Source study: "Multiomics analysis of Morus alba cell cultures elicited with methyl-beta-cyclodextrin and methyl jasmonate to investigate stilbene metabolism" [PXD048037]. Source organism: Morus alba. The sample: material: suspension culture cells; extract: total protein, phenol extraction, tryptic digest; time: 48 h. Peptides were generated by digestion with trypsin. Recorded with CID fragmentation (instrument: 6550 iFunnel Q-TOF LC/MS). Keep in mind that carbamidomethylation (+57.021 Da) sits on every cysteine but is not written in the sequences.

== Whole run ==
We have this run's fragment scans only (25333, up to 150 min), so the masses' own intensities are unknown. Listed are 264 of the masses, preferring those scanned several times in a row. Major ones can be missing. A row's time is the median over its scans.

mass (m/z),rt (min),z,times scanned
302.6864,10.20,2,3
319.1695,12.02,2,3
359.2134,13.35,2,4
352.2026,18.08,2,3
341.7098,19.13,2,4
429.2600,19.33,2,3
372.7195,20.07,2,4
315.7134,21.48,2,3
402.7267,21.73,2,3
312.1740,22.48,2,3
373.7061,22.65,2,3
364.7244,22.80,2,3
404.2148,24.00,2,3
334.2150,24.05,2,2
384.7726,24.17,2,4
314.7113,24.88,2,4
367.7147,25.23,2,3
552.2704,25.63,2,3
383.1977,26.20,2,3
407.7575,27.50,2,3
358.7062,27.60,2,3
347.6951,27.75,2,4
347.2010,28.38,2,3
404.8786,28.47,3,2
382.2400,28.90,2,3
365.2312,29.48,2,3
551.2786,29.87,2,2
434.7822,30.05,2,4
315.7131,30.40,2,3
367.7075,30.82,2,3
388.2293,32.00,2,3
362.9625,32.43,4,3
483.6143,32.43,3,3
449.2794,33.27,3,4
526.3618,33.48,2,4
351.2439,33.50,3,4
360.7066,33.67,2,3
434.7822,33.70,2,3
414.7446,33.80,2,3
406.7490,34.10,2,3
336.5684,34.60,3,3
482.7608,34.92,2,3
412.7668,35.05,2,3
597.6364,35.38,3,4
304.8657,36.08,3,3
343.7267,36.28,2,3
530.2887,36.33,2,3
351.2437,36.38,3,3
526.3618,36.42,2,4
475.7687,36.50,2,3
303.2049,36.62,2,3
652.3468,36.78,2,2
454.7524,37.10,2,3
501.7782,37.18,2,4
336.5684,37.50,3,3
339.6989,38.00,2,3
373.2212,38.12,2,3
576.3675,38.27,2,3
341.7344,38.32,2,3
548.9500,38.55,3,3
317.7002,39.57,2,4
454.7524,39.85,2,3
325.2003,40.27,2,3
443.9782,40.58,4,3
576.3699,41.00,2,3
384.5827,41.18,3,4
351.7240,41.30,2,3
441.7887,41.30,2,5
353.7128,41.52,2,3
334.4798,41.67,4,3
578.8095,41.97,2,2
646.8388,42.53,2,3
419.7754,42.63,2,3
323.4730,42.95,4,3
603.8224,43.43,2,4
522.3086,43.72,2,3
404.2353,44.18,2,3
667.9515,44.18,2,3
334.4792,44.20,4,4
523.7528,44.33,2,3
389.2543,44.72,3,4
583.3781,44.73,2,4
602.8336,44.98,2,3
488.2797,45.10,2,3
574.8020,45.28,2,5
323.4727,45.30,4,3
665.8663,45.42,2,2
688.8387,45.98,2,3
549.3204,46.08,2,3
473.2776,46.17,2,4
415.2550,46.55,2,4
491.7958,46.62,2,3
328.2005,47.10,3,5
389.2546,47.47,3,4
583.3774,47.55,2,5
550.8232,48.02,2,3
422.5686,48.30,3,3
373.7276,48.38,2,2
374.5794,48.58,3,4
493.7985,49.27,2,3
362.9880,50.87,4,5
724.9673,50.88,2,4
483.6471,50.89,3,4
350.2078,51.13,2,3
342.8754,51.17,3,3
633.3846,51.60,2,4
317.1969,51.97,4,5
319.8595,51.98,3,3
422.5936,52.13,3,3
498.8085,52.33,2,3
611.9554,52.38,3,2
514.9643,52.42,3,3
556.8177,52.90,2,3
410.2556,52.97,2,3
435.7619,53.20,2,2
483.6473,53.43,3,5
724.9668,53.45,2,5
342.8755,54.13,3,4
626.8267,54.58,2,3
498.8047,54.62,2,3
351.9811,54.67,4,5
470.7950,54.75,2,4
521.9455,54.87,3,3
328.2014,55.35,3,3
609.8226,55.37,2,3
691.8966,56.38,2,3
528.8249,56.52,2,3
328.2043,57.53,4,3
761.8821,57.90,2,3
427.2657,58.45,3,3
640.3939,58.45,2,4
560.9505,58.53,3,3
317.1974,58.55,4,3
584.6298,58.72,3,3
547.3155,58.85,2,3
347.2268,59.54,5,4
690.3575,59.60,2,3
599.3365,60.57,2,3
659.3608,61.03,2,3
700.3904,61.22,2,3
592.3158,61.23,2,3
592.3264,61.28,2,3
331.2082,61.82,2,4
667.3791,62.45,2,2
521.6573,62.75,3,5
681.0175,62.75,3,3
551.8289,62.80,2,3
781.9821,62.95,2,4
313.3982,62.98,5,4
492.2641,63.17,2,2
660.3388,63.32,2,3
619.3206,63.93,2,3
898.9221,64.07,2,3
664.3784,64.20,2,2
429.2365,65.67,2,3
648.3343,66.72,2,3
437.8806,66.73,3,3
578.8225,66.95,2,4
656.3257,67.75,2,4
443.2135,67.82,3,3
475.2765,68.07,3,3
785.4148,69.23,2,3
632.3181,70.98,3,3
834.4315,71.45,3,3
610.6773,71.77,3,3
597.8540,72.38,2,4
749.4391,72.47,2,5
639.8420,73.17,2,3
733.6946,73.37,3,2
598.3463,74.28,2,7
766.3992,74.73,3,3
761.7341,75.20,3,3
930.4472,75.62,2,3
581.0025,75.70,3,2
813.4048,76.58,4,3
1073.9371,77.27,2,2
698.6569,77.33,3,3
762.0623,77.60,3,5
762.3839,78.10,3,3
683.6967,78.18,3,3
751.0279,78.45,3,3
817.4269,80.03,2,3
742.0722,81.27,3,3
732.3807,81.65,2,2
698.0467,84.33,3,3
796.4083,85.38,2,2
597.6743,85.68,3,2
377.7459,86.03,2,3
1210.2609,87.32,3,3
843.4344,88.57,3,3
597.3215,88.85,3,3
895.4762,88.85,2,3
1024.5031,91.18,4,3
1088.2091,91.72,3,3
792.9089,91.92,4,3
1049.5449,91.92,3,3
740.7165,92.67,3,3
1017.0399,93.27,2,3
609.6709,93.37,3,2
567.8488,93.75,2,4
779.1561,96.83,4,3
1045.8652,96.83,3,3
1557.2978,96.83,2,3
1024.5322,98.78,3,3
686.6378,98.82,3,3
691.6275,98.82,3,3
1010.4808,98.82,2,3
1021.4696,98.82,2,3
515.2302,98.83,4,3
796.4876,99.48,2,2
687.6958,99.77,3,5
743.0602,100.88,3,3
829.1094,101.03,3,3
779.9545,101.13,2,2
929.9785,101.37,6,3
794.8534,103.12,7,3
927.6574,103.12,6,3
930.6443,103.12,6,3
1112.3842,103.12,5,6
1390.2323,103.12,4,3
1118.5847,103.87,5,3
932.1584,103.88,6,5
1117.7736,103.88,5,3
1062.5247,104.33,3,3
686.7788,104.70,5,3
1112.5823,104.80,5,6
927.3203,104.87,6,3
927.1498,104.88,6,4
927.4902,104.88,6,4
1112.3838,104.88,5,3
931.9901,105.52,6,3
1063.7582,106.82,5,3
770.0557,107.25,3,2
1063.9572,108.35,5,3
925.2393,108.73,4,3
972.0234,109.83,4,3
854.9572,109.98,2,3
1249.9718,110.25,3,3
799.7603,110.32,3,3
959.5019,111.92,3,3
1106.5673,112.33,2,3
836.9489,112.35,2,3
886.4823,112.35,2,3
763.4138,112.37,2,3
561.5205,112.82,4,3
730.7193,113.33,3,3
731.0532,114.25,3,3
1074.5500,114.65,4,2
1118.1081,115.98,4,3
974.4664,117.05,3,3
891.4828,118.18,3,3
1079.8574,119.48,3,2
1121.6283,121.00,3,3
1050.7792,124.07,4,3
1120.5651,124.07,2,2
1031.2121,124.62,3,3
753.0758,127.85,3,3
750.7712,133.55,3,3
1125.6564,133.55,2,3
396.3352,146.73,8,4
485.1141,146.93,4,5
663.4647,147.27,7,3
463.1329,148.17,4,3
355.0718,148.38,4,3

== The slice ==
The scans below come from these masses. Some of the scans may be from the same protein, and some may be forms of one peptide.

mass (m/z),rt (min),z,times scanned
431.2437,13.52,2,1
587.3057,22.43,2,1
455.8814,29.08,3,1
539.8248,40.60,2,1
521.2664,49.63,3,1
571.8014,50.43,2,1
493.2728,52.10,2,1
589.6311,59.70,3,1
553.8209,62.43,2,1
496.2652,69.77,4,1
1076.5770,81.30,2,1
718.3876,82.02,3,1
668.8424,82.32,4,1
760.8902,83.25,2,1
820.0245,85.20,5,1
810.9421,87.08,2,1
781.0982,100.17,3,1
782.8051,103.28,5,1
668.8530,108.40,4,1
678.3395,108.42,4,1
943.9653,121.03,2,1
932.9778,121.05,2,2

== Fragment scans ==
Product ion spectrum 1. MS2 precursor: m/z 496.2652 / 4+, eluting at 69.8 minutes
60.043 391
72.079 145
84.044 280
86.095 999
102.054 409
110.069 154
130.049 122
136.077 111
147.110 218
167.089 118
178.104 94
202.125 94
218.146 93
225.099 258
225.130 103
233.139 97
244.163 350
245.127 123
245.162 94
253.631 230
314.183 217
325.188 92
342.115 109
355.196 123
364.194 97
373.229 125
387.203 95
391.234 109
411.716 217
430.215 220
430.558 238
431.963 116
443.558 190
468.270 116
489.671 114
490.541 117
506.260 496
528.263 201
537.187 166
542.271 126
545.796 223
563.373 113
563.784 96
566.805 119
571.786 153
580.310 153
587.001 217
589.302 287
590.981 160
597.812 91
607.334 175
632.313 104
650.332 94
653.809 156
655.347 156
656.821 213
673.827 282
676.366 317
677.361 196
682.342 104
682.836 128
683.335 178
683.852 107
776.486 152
Matched peaks:
a(1) 60.043
immonium E-18 84.044
immonium L/I 86.095
immonium E 102.054
immonium H 110.069
y(1) 147.110
b(2) 225.099
y(2) 244.163
int. FP 245.127
y(4)^2+ 253.631
b(10)^3+ 364.194
y(3) 391.234
y(4) 506.260
b(5) 542.271
b(10)^2+ 545.796
b(11)-18^2+ 580.310
b(11)^2+ 589.302
b(6) 655.347
b(13)-17^2+ 673.827
y(6) 676.366
b(13)^2+ 682.342
Possible sequences:
  SHGFLLGHLQSEGLDFPK - 0.90

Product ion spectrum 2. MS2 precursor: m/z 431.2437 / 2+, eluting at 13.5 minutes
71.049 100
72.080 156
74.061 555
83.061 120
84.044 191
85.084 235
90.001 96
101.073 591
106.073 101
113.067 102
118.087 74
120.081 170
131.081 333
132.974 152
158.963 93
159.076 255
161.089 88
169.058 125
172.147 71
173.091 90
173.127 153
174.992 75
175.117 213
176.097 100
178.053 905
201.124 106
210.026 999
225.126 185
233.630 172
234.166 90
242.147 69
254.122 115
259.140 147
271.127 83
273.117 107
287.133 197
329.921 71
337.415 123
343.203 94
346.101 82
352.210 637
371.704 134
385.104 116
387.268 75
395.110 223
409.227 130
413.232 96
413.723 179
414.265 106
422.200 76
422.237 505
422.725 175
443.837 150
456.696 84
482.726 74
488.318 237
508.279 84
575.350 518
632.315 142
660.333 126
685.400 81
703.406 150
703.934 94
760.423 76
Matched peaks:
immonium V 72.080
a(1) 74.061
immonium Q-17 84.044
a(2) 131.081
b(2) 159.076
y(1) 175.117
a(3) 259.140
int. GQS 273.117
b(3) 287.133
y(6)-18^2+ 343.203
y(6)^2+ 352.210
y(3) 387.268
prec-18^2+ 422.237
prec-17^2+ 422.725
y(4) 488.318
y(5) 575.350
y(6)-18 685.400
y(6) 703.406
y(7) 760.423
Possible sequences:
  TGQSTVLR - 0.99

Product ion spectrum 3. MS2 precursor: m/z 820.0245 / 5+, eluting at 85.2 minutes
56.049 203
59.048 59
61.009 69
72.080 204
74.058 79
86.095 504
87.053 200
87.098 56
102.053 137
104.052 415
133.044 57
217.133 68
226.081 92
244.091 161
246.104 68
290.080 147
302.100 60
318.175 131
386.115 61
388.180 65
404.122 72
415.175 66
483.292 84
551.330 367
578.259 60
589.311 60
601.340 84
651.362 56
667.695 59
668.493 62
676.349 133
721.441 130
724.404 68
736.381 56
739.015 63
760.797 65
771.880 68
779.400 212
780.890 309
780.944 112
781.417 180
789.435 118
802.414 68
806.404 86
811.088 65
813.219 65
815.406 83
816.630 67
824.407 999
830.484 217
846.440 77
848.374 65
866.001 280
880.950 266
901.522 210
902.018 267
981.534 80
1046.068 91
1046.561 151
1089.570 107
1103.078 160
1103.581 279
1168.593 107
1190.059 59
Matched peaks:
immonium V 72.080
immonium T 74.058
immonium L/I 86.095
immonium L/I iso1 87.098
immonium M 104.052
immonium C(cam) 133.044
int. EN-18 226.081
int. EN 244.091
int. CE 290.080
y(3) 318.175
y(4)-17 388.180
int. CEN 404.122
b(5) 483.292
b(18)^3+ 601.340
y(7) 676.349
b(14)^2+ 724.404
y(16)-18^2+ 771.880
b(22)^3+ 779.400
y(16)^2+ 780.890
b(15)^2+ 780.944
y(8) 789.435
y(17)-18^2+ 815.406
y(17)^2+ 824.407
b(16)^2+ 830.484
b(17)^2+ 866.001
y(18)^2+ 880.950
b(18)^2+ 901.522
b(18)^2+ iso1 902.018
b(19)^2+ 981.534
b(20)^2+ 1046.068
b(20)^2+ iso1 1046.561
b(21)^2+ 1103.078
b(21)^2+ iso1 1103.581
b(22)^2+ 1168.593
Possible sequences:
  AIGQIKPAGVEVHFIVAACENMISGTGMRPGDIVTASNGK - 0.90

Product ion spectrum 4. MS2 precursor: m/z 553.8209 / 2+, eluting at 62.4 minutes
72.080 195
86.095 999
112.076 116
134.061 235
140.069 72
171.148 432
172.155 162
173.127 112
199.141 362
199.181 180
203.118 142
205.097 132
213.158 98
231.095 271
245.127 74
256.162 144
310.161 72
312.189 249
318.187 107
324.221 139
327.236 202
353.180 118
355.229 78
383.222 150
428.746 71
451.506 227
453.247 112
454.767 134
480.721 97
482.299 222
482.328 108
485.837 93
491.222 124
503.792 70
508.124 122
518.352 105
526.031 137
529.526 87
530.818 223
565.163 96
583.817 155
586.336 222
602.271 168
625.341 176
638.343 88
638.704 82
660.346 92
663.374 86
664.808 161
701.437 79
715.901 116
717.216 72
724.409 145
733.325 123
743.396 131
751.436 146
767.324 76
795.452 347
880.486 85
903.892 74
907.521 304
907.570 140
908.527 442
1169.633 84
Matched peaks:
immonium V 72.080
immonium L/I 86.095
b(3) 312.189
b(4) 383.222
y(8)^2+ 454.767
b(5) 482.299
y(5) 625.341
y(6) 724.409
y(7) 795.452
y(8) 908.527
Possible sequences:
  [+27.9949]-AVLAVAHLER - 0.40

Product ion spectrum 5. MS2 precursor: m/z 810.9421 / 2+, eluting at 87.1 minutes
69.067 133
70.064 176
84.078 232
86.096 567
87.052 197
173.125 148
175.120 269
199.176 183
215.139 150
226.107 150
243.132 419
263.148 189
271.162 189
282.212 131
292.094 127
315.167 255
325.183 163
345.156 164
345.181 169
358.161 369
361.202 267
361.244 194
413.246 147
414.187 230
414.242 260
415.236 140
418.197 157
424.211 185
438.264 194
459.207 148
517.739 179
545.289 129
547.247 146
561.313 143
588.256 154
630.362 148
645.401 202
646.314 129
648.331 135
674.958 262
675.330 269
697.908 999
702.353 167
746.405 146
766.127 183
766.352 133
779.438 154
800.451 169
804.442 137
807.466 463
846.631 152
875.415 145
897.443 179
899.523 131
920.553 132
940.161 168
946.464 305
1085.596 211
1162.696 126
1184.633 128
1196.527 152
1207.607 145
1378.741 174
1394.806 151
Matched peaks:
immonium L/I 86.096
a(2) 215.139
b(2) 243.132
b(3) 358.161
y(3) 361.202
b(4) 459.207
b(5) 588.256
y(7) 807.466
y(8) 920.553
y(12) 1378.741
Possible sequences:
  LEDTELIYGILVDK - 0.99

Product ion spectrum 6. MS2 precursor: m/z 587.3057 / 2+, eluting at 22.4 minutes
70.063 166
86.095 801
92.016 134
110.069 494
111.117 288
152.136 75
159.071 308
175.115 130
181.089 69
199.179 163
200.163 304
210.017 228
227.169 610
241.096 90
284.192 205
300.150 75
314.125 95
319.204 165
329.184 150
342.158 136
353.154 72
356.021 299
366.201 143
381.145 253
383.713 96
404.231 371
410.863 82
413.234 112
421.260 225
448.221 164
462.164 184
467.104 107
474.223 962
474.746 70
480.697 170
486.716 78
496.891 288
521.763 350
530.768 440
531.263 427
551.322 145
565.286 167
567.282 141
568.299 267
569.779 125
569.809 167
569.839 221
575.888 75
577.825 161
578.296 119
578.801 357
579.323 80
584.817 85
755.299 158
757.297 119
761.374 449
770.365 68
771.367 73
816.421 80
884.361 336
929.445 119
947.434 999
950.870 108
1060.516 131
Matched peaks:
immonium L/I 86.095
immonium H 110.069
a(2) 199.179
b(3) 284.192
y(4) 404.231
b(4) 413.234
y(9)^2+ 474.223
y(10)-18^2+ 521.763
y(10)^2+ 530.768
y(5) 567.282
prec-18^2+ 578.296
prec-17^2+ 578.801
y(7) 761.374
y(9) 947.434
y(10) 1060.516
Possible sequences:
  ILGEGHYGTAR - 0.99

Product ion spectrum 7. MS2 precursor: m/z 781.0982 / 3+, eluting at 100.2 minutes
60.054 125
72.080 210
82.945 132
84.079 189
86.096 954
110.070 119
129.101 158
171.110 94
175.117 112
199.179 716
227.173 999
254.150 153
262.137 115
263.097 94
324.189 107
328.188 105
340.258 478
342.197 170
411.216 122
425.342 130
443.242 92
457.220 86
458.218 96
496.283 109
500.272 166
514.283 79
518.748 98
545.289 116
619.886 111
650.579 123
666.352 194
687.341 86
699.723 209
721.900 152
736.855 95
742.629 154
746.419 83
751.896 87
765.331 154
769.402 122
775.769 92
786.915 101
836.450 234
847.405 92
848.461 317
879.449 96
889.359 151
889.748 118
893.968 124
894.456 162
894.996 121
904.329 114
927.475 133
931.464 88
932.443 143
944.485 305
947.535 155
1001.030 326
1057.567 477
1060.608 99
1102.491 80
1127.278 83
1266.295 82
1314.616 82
Matched peaks: nothing assigned
Possible sequences: no reliable match

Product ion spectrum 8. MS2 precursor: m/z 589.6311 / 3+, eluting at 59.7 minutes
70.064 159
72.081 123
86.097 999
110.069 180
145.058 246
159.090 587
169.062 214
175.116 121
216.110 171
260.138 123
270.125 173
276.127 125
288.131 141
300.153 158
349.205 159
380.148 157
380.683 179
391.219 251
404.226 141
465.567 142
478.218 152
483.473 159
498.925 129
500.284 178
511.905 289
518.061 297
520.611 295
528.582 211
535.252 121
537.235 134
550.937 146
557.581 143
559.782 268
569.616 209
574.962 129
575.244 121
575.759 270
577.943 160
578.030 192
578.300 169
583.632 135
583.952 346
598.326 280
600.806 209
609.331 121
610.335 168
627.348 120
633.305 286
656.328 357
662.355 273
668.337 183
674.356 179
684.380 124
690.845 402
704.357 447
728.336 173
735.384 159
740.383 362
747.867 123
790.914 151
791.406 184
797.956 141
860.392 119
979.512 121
Matched peaks: nothing assigned
Possible sequences: unknown

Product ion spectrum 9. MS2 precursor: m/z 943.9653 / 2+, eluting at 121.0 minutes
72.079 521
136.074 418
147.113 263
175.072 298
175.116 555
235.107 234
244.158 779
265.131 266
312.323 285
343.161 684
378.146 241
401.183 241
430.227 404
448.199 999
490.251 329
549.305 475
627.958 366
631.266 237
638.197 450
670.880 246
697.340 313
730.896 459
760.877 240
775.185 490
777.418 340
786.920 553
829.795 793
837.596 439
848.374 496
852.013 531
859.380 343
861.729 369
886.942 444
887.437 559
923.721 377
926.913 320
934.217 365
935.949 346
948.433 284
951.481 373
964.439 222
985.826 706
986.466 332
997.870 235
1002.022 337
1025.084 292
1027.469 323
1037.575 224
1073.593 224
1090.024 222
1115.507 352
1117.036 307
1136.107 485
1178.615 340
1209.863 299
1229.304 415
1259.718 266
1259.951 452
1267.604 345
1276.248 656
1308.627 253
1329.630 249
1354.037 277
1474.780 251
Matched peaks:
immonium V 72.079
y(1) 175.116
y(4) 549.305
b(6) 638.197
y(6) 777.418
y(8) 1037.575
y(12)-18 1474.780
Possible sequences:
  DAEGQDVLLFIDNIFR with a sodium ion in place of a proton (+21.982 Da) (unlocalised) - 0.40

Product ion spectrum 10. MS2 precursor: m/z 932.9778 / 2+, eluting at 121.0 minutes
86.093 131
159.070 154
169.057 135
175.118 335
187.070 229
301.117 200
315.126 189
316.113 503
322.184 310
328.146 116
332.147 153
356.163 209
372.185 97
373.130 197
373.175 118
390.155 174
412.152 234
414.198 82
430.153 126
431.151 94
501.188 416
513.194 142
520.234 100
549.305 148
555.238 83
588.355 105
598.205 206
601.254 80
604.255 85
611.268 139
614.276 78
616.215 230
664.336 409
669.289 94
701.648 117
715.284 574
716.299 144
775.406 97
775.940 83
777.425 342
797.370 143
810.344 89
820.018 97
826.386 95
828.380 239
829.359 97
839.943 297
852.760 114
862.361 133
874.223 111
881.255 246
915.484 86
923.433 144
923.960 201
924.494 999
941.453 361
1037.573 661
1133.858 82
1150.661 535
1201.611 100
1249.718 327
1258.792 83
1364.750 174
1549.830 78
Matched peaks:
immonium L/I 86.093
b(2)-18 169.057
y(1) 175.118
b(2) 187.070
int. EGQ 315.126
b(3) 316.113
y(2) 322.184
b(4) 373.130
int. EGQD 430.153
b(5) 501.188
y(4) 549.305
b(6)-18 598.205
b(6) 616.215
y(5) 664.336
b(7) 715.284
y(13)^2+ 775.406
y(6) 777.425
b(8)-18 810.344
b(8) 828.380
y(14)^2+ 839.943
b(9)-18 923.433
prec-18^2+ 923.960
y(7) 924.494
b(9) 941.453
y(8) 1037.573
y(9) 1150.661
b(11) 1201.611
y(10) 1249.718
y(11) 1364.750
y(13) 1549.830
Possible sequences:
  DAEGQDVLLFIDNIFR - 0.99

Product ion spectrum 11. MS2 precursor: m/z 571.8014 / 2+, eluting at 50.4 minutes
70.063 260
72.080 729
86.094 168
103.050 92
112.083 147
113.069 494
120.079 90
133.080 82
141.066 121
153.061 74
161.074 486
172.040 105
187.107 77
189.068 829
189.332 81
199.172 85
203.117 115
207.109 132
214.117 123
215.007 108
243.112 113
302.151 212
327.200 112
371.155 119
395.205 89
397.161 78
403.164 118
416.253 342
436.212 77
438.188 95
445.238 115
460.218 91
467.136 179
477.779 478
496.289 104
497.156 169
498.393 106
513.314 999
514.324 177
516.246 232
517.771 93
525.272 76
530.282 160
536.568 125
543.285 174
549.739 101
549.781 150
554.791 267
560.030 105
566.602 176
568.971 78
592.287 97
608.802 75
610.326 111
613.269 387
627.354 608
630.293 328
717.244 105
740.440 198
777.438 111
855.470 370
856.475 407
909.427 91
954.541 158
Matched peaks:
immonium P 70.063
immonium V 72.080
immonium L/I 86.094
a(2) 161.074
b(2) 189.068
b(4) 403.164
y(8)^2+ 477.779
y(4)-17 496.289
y(4) 513.314
b(5) 516.246
y(9)^2+ 543.285
y(5)-17 610.326
b(6)-17 613.269
y(5) 627.354
b(6) 630.293
y(6) 740.440
y(7) 855.470
y(7) iso1 856.475
y(8) 954.541
Possible sequences:
  GMVDLNPQLR - 0.99

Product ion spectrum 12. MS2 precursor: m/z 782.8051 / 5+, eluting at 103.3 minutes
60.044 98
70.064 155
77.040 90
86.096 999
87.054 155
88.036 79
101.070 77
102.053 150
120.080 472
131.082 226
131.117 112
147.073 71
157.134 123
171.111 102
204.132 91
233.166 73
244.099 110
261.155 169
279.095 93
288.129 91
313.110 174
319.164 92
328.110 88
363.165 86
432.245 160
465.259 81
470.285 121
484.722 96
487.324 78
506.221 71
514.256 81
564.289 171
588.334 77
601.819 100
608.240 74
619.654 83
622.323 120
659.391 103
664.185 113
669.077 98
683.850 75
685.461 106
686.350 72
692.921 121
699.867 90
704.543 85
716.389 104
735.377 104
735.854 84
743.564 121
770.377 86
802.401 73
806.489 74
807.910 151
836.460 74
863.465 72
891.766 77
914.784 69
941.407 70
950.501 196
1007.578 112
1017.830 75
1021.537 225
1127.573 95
Matched peaks:
immonium S 60.044
immonium P 70.064
immonium L/I 86.096
immonium N 87.054
immonium Q 101.070
immonium F 120.080
y(2) 204.132
a(2) 261.155
y(3) 319.164
int. SFQ 363.165
y(4) 432.245
y(6) 588.334
y(7) 716.389
b(20)^3+ 735.377
y(8) 863.465
y(9) 950.501
y(10) 1021.537
Possible sequences:
  [+27.9949]-FLSQPFHVAEVFTGAPGKYVELNESIASFQGVLDGK - 0.20
  FLSQPFHVAEVFTGAPGKYVELNES[+27.9949]IASFQGVLDGK - 0.05
  FLS[+27.9949]QPFHVAEVFTGAPGKYVELNESIASFQGVLDGK - 0.05
Positional isomers that this scan does not fully resolve.

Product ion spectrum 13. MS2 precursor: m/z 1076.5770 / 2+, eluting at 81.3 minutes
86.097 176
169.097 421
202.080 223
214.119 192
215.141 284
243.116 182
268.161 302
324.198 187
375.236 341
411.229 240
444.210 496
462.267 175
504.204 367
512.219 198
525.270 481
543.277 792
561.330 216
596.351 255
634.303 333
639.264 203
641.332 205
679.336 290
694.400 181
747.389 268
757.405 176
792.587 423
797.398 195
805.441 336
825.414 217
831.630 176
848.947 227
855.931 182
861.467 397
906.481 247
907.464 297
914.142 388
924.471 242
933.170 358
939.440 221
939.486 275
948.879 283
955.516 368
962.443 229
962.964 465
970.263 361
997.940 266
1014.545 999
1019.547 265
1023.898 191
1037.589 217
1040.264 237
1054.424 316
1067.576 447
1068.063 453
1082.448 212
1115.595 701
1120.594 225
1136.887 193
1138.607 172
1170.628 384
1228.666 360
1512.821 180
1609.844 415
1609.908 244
Matched peaks:
immonium L/I 86.097
int. PA 169.097
int. NS 202.080
int. VN 214.119
a(2) 215.141
b(5)-18 525.270
b(5) 543.277
y(6) 634.303
y(7) 747.389
y(16)^2+ 805.441
b(8) 825.414
y(17)^2+ 848.947
b(9)-18 906.481
b(9)-17 907.464
b(9) 924.471
y(19)^2+ 955.516
y(10) 1014.545
b(10)-18 1019.547
prec-18^2+ 1067.576
prec-17^2+ 1068.063
y(11) 1115.595
b(11)-18 1120.594
b(11) 1138.607
y(12) 1228.666
y(15) 1512.821
Possible sequences:
  ELVNSPANVLTPAVLAEEASK - 0.99

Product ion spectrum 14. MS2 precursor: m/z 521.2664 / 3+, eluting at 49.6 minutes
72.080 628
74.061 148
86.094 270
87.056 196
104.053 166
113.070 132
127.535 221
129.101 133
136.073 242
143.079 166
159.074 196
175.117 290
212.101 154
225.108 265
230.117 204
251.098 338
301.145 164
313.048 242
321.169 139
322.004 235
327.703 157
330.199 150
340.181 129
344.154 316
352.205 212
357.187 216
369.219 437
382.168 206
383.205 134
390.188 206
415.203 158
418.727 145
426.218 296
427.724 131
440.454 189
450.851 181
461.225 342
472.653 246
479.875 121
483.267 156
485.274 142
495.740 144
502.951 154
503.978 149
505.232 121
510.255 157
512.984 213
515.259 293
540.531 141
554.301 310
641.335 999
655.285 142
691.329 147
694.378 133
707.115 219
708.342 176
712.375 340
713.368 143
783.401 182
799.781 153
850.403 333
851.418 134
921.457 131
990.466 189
Matched peaks:
immonium V 72.080
immonium L/I 86.094
immonium N 87.056
immonium M 104.053
immonium Y 136.073
int. AS 159.074
y(1) 175.117
int. NP 212.101
y(6)^2+ 321.169
int. ASAN 344.154
y(3) 369.219
y(8)-18^2+ 383.205
y(9)-18^2+ 418.727
y(9)^2+ 427.724
y(4) 483.267
prec-18^3+ 515.259
y(5) 554.301
y(6) 641.335
b(7) 708.342
y(7) 712.375
y(8) 783.401
b(9) 850.403
b(10) 921.457
b(11)-18 990.466
Possible sequences:
  MGSYLGVAAASANPPR - 0.99

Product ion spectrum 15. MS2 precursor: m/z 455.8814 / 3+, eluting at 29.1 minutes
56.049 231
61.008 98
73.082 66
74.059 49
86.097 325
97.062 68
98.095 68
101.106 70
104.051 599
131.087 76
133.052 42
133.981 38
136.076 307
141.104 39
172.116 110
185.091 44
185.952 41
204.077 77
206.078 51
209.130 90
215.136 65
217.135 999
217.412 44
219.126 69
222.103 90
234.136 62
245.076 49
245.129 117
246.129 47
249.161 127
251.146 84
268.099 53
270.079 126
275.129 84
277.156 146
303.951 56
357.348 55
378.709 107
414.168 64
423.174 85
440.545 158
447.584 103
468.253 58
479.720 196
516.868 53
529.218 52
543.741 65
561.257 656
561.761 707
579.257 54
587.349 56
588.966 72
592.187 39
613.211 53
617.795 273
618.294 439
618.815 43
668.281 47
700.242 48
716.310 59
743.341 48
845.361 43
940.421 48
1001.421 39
Matched peaks:
y(1)^2+ 74.059
immonium L/I 86.097
immonium K 101.106
immonium M 104.051
immonium Y 136.076
a(2) 217.135
b(2) 245.129
y(7)-18^2+ 414.168
y(7)^2+ 423.174
y(8)^2+ 479.720
y(9)^2+ 561.257
y(9)^2+ iso1 561.761
y(5) 579.257
y(10)^2+ 617.795
y(6) 716.310
y(7) 845.361
y(8)-18 940.421
Possible sequences:
  MLYIEHCANSK - 0.99

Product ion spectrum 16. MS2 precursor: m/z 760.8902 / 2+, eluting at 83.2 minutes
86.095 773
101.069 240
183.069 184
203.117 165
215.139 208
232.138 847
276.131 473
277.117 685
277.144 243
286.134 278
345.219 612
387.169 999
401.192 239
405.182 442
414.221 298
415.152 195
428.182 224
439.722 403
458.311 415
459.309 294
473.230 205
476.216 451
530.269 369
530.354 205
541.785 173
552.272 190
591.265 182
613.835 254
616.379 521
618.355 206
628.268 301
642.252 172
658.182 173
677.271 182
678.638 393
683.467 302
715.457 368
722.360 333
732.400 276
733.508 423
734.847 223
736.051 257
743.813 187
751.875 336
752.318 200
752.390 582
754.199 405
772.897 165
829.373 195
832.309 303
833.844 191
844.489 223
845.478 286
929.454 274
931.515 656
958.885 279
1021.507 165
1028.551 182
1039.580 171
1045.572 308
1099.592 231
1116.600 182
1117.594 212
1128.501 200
Matched peaks:
immonium L/I 86.095
y(2) 232.138
b(2) 277.117
y(3) 345.219
b(3)-18 387.169
b(3) 405.182
y(4) 458.311
b(4) 476.216
y(12)-18^2+ 613.835
y(6) 616.379
y(7) 715.457
prec-18^2+ 751.875
prec-17^2+ 752.390
y(8) 844.489
y(9) 931.515
y(10)-17 1028.551
y(10) 1045.572
y(11)-17 1099.592
y(11) 1116.600
y(11) iso1 1117.594
Possible sequences:
  [+27.9949]-FTQANSEVSALLGR - 0.85
  FT[+27.9949]QANSEVSALLGR - 0.05
Positional isomers that this scan does not fully resolve.

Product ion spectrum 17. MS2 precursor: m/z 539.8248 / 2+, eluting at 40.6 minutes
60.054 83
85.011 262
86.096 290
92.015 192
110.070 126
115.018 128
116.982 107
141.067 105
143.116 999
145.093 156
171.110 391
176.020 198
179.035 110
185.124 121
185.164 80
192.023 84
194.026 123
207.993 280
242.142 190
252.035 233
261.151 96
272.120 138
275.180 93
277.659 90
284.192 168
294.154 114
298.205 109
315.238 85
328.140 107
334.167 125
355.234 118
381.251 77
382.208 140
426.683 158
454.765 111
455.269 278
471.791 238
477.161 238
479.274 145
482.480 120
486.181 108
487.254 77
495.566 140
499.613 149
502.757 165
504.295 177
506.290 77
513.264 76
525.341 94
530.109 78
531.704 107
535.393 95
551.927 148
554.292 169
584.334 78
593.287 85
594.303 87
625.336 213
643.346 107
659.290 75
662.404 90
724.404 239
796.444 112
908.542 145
Matched peaks:
immonium L/I 86.096
immonium H 110.070
a(2) 143.116
b(2) 171.110
b(3) 284.192
b(4) 355.234
y(8)^2+ 454.765
y(9)^2+ 504.295
b(6) 525.341
y(4) 554.292
y(5) 625.336
b(7) 662.404
y(6) 724.404
y(8) 908.542
Possible sequences:
  AVLAVAHLER - 0.99

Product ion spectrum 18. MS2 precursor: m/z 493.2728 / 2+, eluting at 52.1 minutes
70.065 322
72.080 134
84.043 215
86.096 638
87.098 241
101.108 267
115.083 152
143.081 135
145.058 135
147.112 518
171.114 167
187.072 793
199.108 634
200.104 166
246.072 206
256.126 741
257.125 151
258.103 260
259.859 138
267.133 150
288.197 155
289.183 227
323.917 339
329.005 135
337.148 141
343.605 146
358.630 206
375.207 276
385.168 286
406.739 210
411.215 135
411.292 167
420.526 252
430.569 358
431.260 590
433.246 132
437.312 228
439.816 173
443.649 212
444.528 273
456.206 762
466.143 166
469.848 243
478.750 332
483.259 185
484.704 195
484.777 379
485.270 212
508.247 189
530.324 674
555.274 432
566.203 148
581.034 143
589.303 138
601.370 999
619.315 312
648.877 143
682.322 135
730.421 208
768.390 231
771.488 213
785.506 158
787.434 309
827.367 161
Matched peaks:
immonium V 72.080
immonium E-18 84.043
immonium L/I 86.096
immonium K 101.108
int. AA 143.081
y(1) 147.112
a(2) 171.114
int. GE 187.072
b(2) 199.108
b(3) 256.126
y(3) 289.183
b(4) 385.168
y(5) 431.260
b(5) 456.206
y(6) 530.324
b(6) 555.274
y(7) 601.370
y(8) 730.421
b(9) 768.390
y(9) 787.434
Possible sequences:
  [+27.9949]-GLGEAVAAAAK - 0.90

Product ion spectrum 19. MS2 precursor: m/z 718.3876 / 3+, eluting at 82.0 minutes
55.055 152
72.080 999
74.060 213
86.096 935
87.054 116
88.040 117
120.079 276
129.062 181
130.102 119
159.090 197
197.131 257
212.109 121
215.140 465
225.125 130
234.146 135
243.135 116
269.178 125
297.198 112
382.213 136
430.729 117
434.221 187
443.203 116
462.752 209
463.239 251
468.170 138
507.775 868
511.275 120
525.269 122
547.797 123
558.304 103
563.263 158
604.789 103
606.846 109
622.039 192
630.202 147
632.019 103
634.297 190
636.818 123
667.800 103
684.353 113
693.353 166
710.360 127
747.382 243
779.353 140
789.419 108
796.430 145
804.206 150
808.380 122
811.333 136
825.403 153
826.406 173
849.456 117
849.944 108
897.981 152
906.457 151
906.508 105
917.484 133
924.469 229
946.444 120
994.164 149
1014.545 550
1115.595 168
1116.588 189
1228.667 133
Matched peaks:
immonium V 72.080
y(1)^2+ 74.060
immonium L/I 86.096
immonium N 87.054
a(2) 215.140
b(2)-18 225.125
y(2) 234.146
b(2) 243.135
y(4) 434.221
y(10)^2+ 507.775
b(5)-18 525.269
y(11)^2+ 558.304
y(5) 563.263
y(6) 634.297
b(7)-18 693.353
y(7) 747.382
y(16)-18^2+ 796.430
b(8)-17 808.380
b(8) 825.403
b(8) iso1 826.406
b(9)-18 906.457
y(9) 917.484
b(9) 924.469
y(10) 1014.545
y(11) 1115.595
y(12) 1228.667
Possible sequences:
  ELVNSPANVLTPAVLAEEASK isolated at M+1 - 0.85

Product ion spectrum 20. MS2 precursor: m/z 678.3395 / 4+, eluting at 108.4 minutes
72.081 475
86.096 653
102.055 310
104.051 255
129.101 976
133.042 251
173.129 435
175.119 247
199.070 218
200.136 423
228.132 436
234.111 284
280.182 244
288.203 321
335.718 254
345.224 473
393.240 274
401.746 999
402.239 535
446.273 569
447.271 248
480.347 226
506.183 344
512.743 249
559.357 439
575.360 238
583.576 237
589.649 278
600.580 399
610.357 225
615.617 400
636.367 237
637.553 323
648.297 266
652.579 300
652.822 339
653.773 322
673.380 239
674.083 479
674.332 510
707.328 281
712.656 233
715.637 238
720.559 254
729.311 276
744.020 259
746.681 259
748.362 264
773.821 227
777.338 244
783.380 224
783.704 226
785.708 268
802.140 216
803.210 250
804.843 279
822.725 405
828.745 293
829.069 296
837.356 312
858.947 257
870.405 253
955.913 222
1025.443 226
Matched peaks:
immonium V 72.081
immonium L/I 86.096
immonium E 102.055
immonium M 104.051
y(1) 175.119
a(2) 200.136
b(2) 228.132
y(5)^2+ 280.182
y(6)-17^2+ 335.718
y(3) 345.224
y(7)^2+ 401.746
y(4) 446.273
y(5) 559.357
y(17)^3+ 648.297
prec-17^4+ 674.083
prec-17^4+ iso1 674.332
y(12)^2+ 707.328
y(21)^3+ 785.708
Possible sequences:
  NLQDIIAILGMDELSEDDKLTVAR with a calcium ion in place of two protons (+37.947 Da) (unlocalised) - 0.40

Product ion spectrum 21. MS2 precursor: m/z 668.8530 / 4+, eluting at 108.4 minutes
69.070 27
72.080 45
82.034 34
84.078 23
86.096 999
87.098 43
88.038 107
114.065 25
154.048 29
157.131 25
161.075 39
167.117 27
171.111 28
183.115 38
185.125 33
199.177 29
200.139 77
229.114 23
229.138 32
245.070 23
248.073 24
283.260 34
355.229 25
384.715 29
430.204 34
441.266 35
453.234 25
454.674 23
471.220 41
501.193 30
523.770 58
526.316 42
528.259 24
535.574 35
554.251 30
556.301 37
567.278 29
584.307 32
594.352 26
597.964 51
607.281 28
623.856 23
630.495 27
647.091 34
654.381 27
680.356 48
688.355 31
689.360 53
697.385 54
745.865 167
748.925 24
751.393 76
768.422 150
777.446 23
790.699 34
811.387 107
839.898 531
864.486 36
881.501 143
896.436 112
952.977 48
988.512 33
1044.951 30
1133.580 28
Matched peaks:
immonium V 72.080
immonium L/I 86.096
immonium L/I iso1 87.098
immonium D 88.038
int. LG 171.111
a(2) 200.139
b(4) 471.220
y(9)^2+ 523.770
b(5)-17 567.278
b(5) 584.307
y(16)^3+ 597.964
b(6)-17 680.356
y(12)^2+ 688.355
b(6) 697.385
y(13)^2+ 745.865
b(7)-17 751.393
b(7) 768.422
y(14)^2+ 811.387
y(15)^2+ 839.898
b(8)-17 864.486
b(8) 881.501
y(16)^2+ 896.436
y(17)^2+ 952.977
y(18)^2+ 988.512
y(10) 1133.580
Possible sequences:
  NLQDIIAILGMDELSEDDKLTVAR - 0.90

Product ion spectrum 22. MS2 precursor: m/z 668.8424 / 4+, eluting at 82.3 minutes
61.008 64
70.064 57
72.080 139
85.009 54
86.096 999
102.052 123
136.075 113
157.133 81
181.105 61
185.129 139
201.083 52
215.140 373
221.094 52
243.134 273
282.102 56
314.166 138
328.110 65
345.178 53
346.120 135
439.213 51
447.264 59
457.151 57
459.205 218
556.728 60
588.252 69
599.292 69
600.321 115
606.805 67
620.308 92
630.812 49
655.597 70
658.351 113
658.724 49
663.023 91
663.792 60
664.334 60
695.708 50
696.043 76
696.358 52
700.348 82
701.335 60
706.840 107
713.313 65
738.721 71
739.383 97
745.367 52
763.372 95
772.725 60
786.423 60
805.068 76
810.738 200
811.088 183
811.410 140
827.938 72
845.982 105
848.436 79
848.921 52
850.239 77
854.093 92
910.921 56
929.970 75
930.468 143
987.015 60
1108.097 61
Against scan 5, this peptide measures about 1051.47 Da heavier. The peaks in common include scan 5's b(2), b(4) and b(5).
Matched peaks:
immonium P 70.064
immonium V 72.080
immonium L/I 86.096
immonium Y 136.075
a(2) 215.140
int. YG 221.094
b(2) 243.134
int. LIYG 447.264
b(4) 459.205
b(5) 588.252
y(5) 600.321
y(16)^3+ 620.308
prec-18^4+ 664.334
y(18)^3+ 695.708
y(18)^3+ iso1 696.043
b(6) 701.335
y(12)^2+ 706.840
y(19)^3+ 738.721
y(13)^2+ 763.372
y(21)^3+ 810.738
y(14)-17^2+ 811.410
y(15)^2+ 848.436
y(16)^2+ 929.970
y(16)^2+ iso1 930.468
Possible sequences:
  LEDTELIYGILVDKDMSHPQMPK - 0.90

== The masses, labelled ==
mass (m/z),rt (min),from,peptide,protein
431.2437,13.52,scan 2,TGQSTVLR,Leucine aminopeptidase 3 (W9RX96)
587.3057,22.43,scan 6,ILGEGHYGTAR,ATP synthase subunit beta (W9R2H6)
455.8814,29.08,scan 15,MLYIEHCANSK,T-complex protein 1 subunit epsilon (W9RKH7)
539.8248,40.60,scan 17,AVLAVAHLER,T-complex protein 1 subunit epsilon (W9RKH7)
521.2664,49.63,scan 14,MGSYLGVAAASANPPR,Leucine aminopeptidase 3 (W9RX96)
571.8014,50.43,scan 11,GMVDLNPQLR,Ubiquilin-1 (W9S8S6)
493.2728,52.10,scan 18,[+27.9949]-GLGEAVAAAAK,Leucine aminopeptidase 3 (W9RX96)
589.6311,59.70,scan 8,no label,-
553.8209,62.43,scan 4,[+27.9949]-AVLAVAHLER (only a guess),"T-complex protein 1 subunit epsilon (W9RKH7), if the peptide is right"
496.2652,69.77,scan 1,SHGFLLGHLQSEGLDFPK,Acetohydroxy-acid reductoisomerase (W9R9X3)
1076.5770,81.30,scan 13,ELVNSPANVLTPAVLAEEASK,Leucine aminopeptidase 3 (W9RX96)
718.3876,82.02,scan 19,ELVNSPANVLTPAVLAEEASK isolated at M+1,Leucine aminopeptidase 3 (W9RX96)
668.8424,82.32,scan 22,LEDTELIYGILVDKDMSHPQMPK,T-complex protein 1 subunit epsilon (W9RKH7)
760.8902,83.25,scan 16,[+27.9949]-FTQANSEVSALLGR (site uncertain),ATP synthase subunit beta (W9R2H6)
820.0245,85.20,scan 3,AIGQIKPAGVEVHFIVAACENMISGTGMRPGDIVTASNGK,Leucine aminopeptidase 3 (W9RX96)
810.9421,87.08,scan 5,LEDTELIYGILVDK,T-complex protein 1 subunit epsilon (W9RKH7)
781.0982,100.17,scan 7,no label,-
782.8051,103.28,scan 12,[+27.9949]-FLSQPFHVAEVFTGAPGKYVELNESIASFQGVLDGK (only a guess),"ATP synthase subunit beta (W9R2H6), if the peptide is right"
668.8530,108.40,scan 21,NLQDIIAILGMDELSEDDKLTVAR,ATP synthase subunit beta (W9R2H6)
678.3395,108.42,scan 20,NLQDIIAILGMDELSEDDKLTVAR with a calcium ion in place of two protons (+37.947 Da); the site is not settled (only a guess),"ATP synthase subunit beta (W9R2H6), if the peptide is right"
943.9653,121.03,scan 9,DAEGQDVLLFIDNIFR with a sodium ion in place of a proton (+21.982 Da) (unlocalised) (only a guess),"ATP synthase subunit beta (W9R2H6), if the peptide is right"
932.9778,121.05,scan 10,DAEGQDVLLFIDNIFR,ATP synthase subunit beta (W9R2H6)

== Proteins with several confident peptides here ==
- Scans 2, 3, 13, 14, 18 and 19: 5 peptides of Leucine aminopeptidase 3 (L484_002874, W9RX96, Morus notabilis). These scans cover residues 139-146, 172-182, 267-287, 311-326 and 386-425 of its 579 residues.
- Scans 5, 15, 17 and 22: 4 peptides of T-complex protein 1 subunit epsilon (L484_027635, W9RKH7, Morus notabilis). These scans cover residues 188-197, 215-237 and 382-392 of its 550 residues. Scan 4 may belong here too.
- Scans 6, 10, 16 and 21: 4 peptides of ATP synthase subunit beta (L484_025862, W9R2H6, Morus notabilis). These scans cover residues 321-350, 438-448 and 459-482 of its 555 residues. Scans 9, 12 and 20 may belong here too.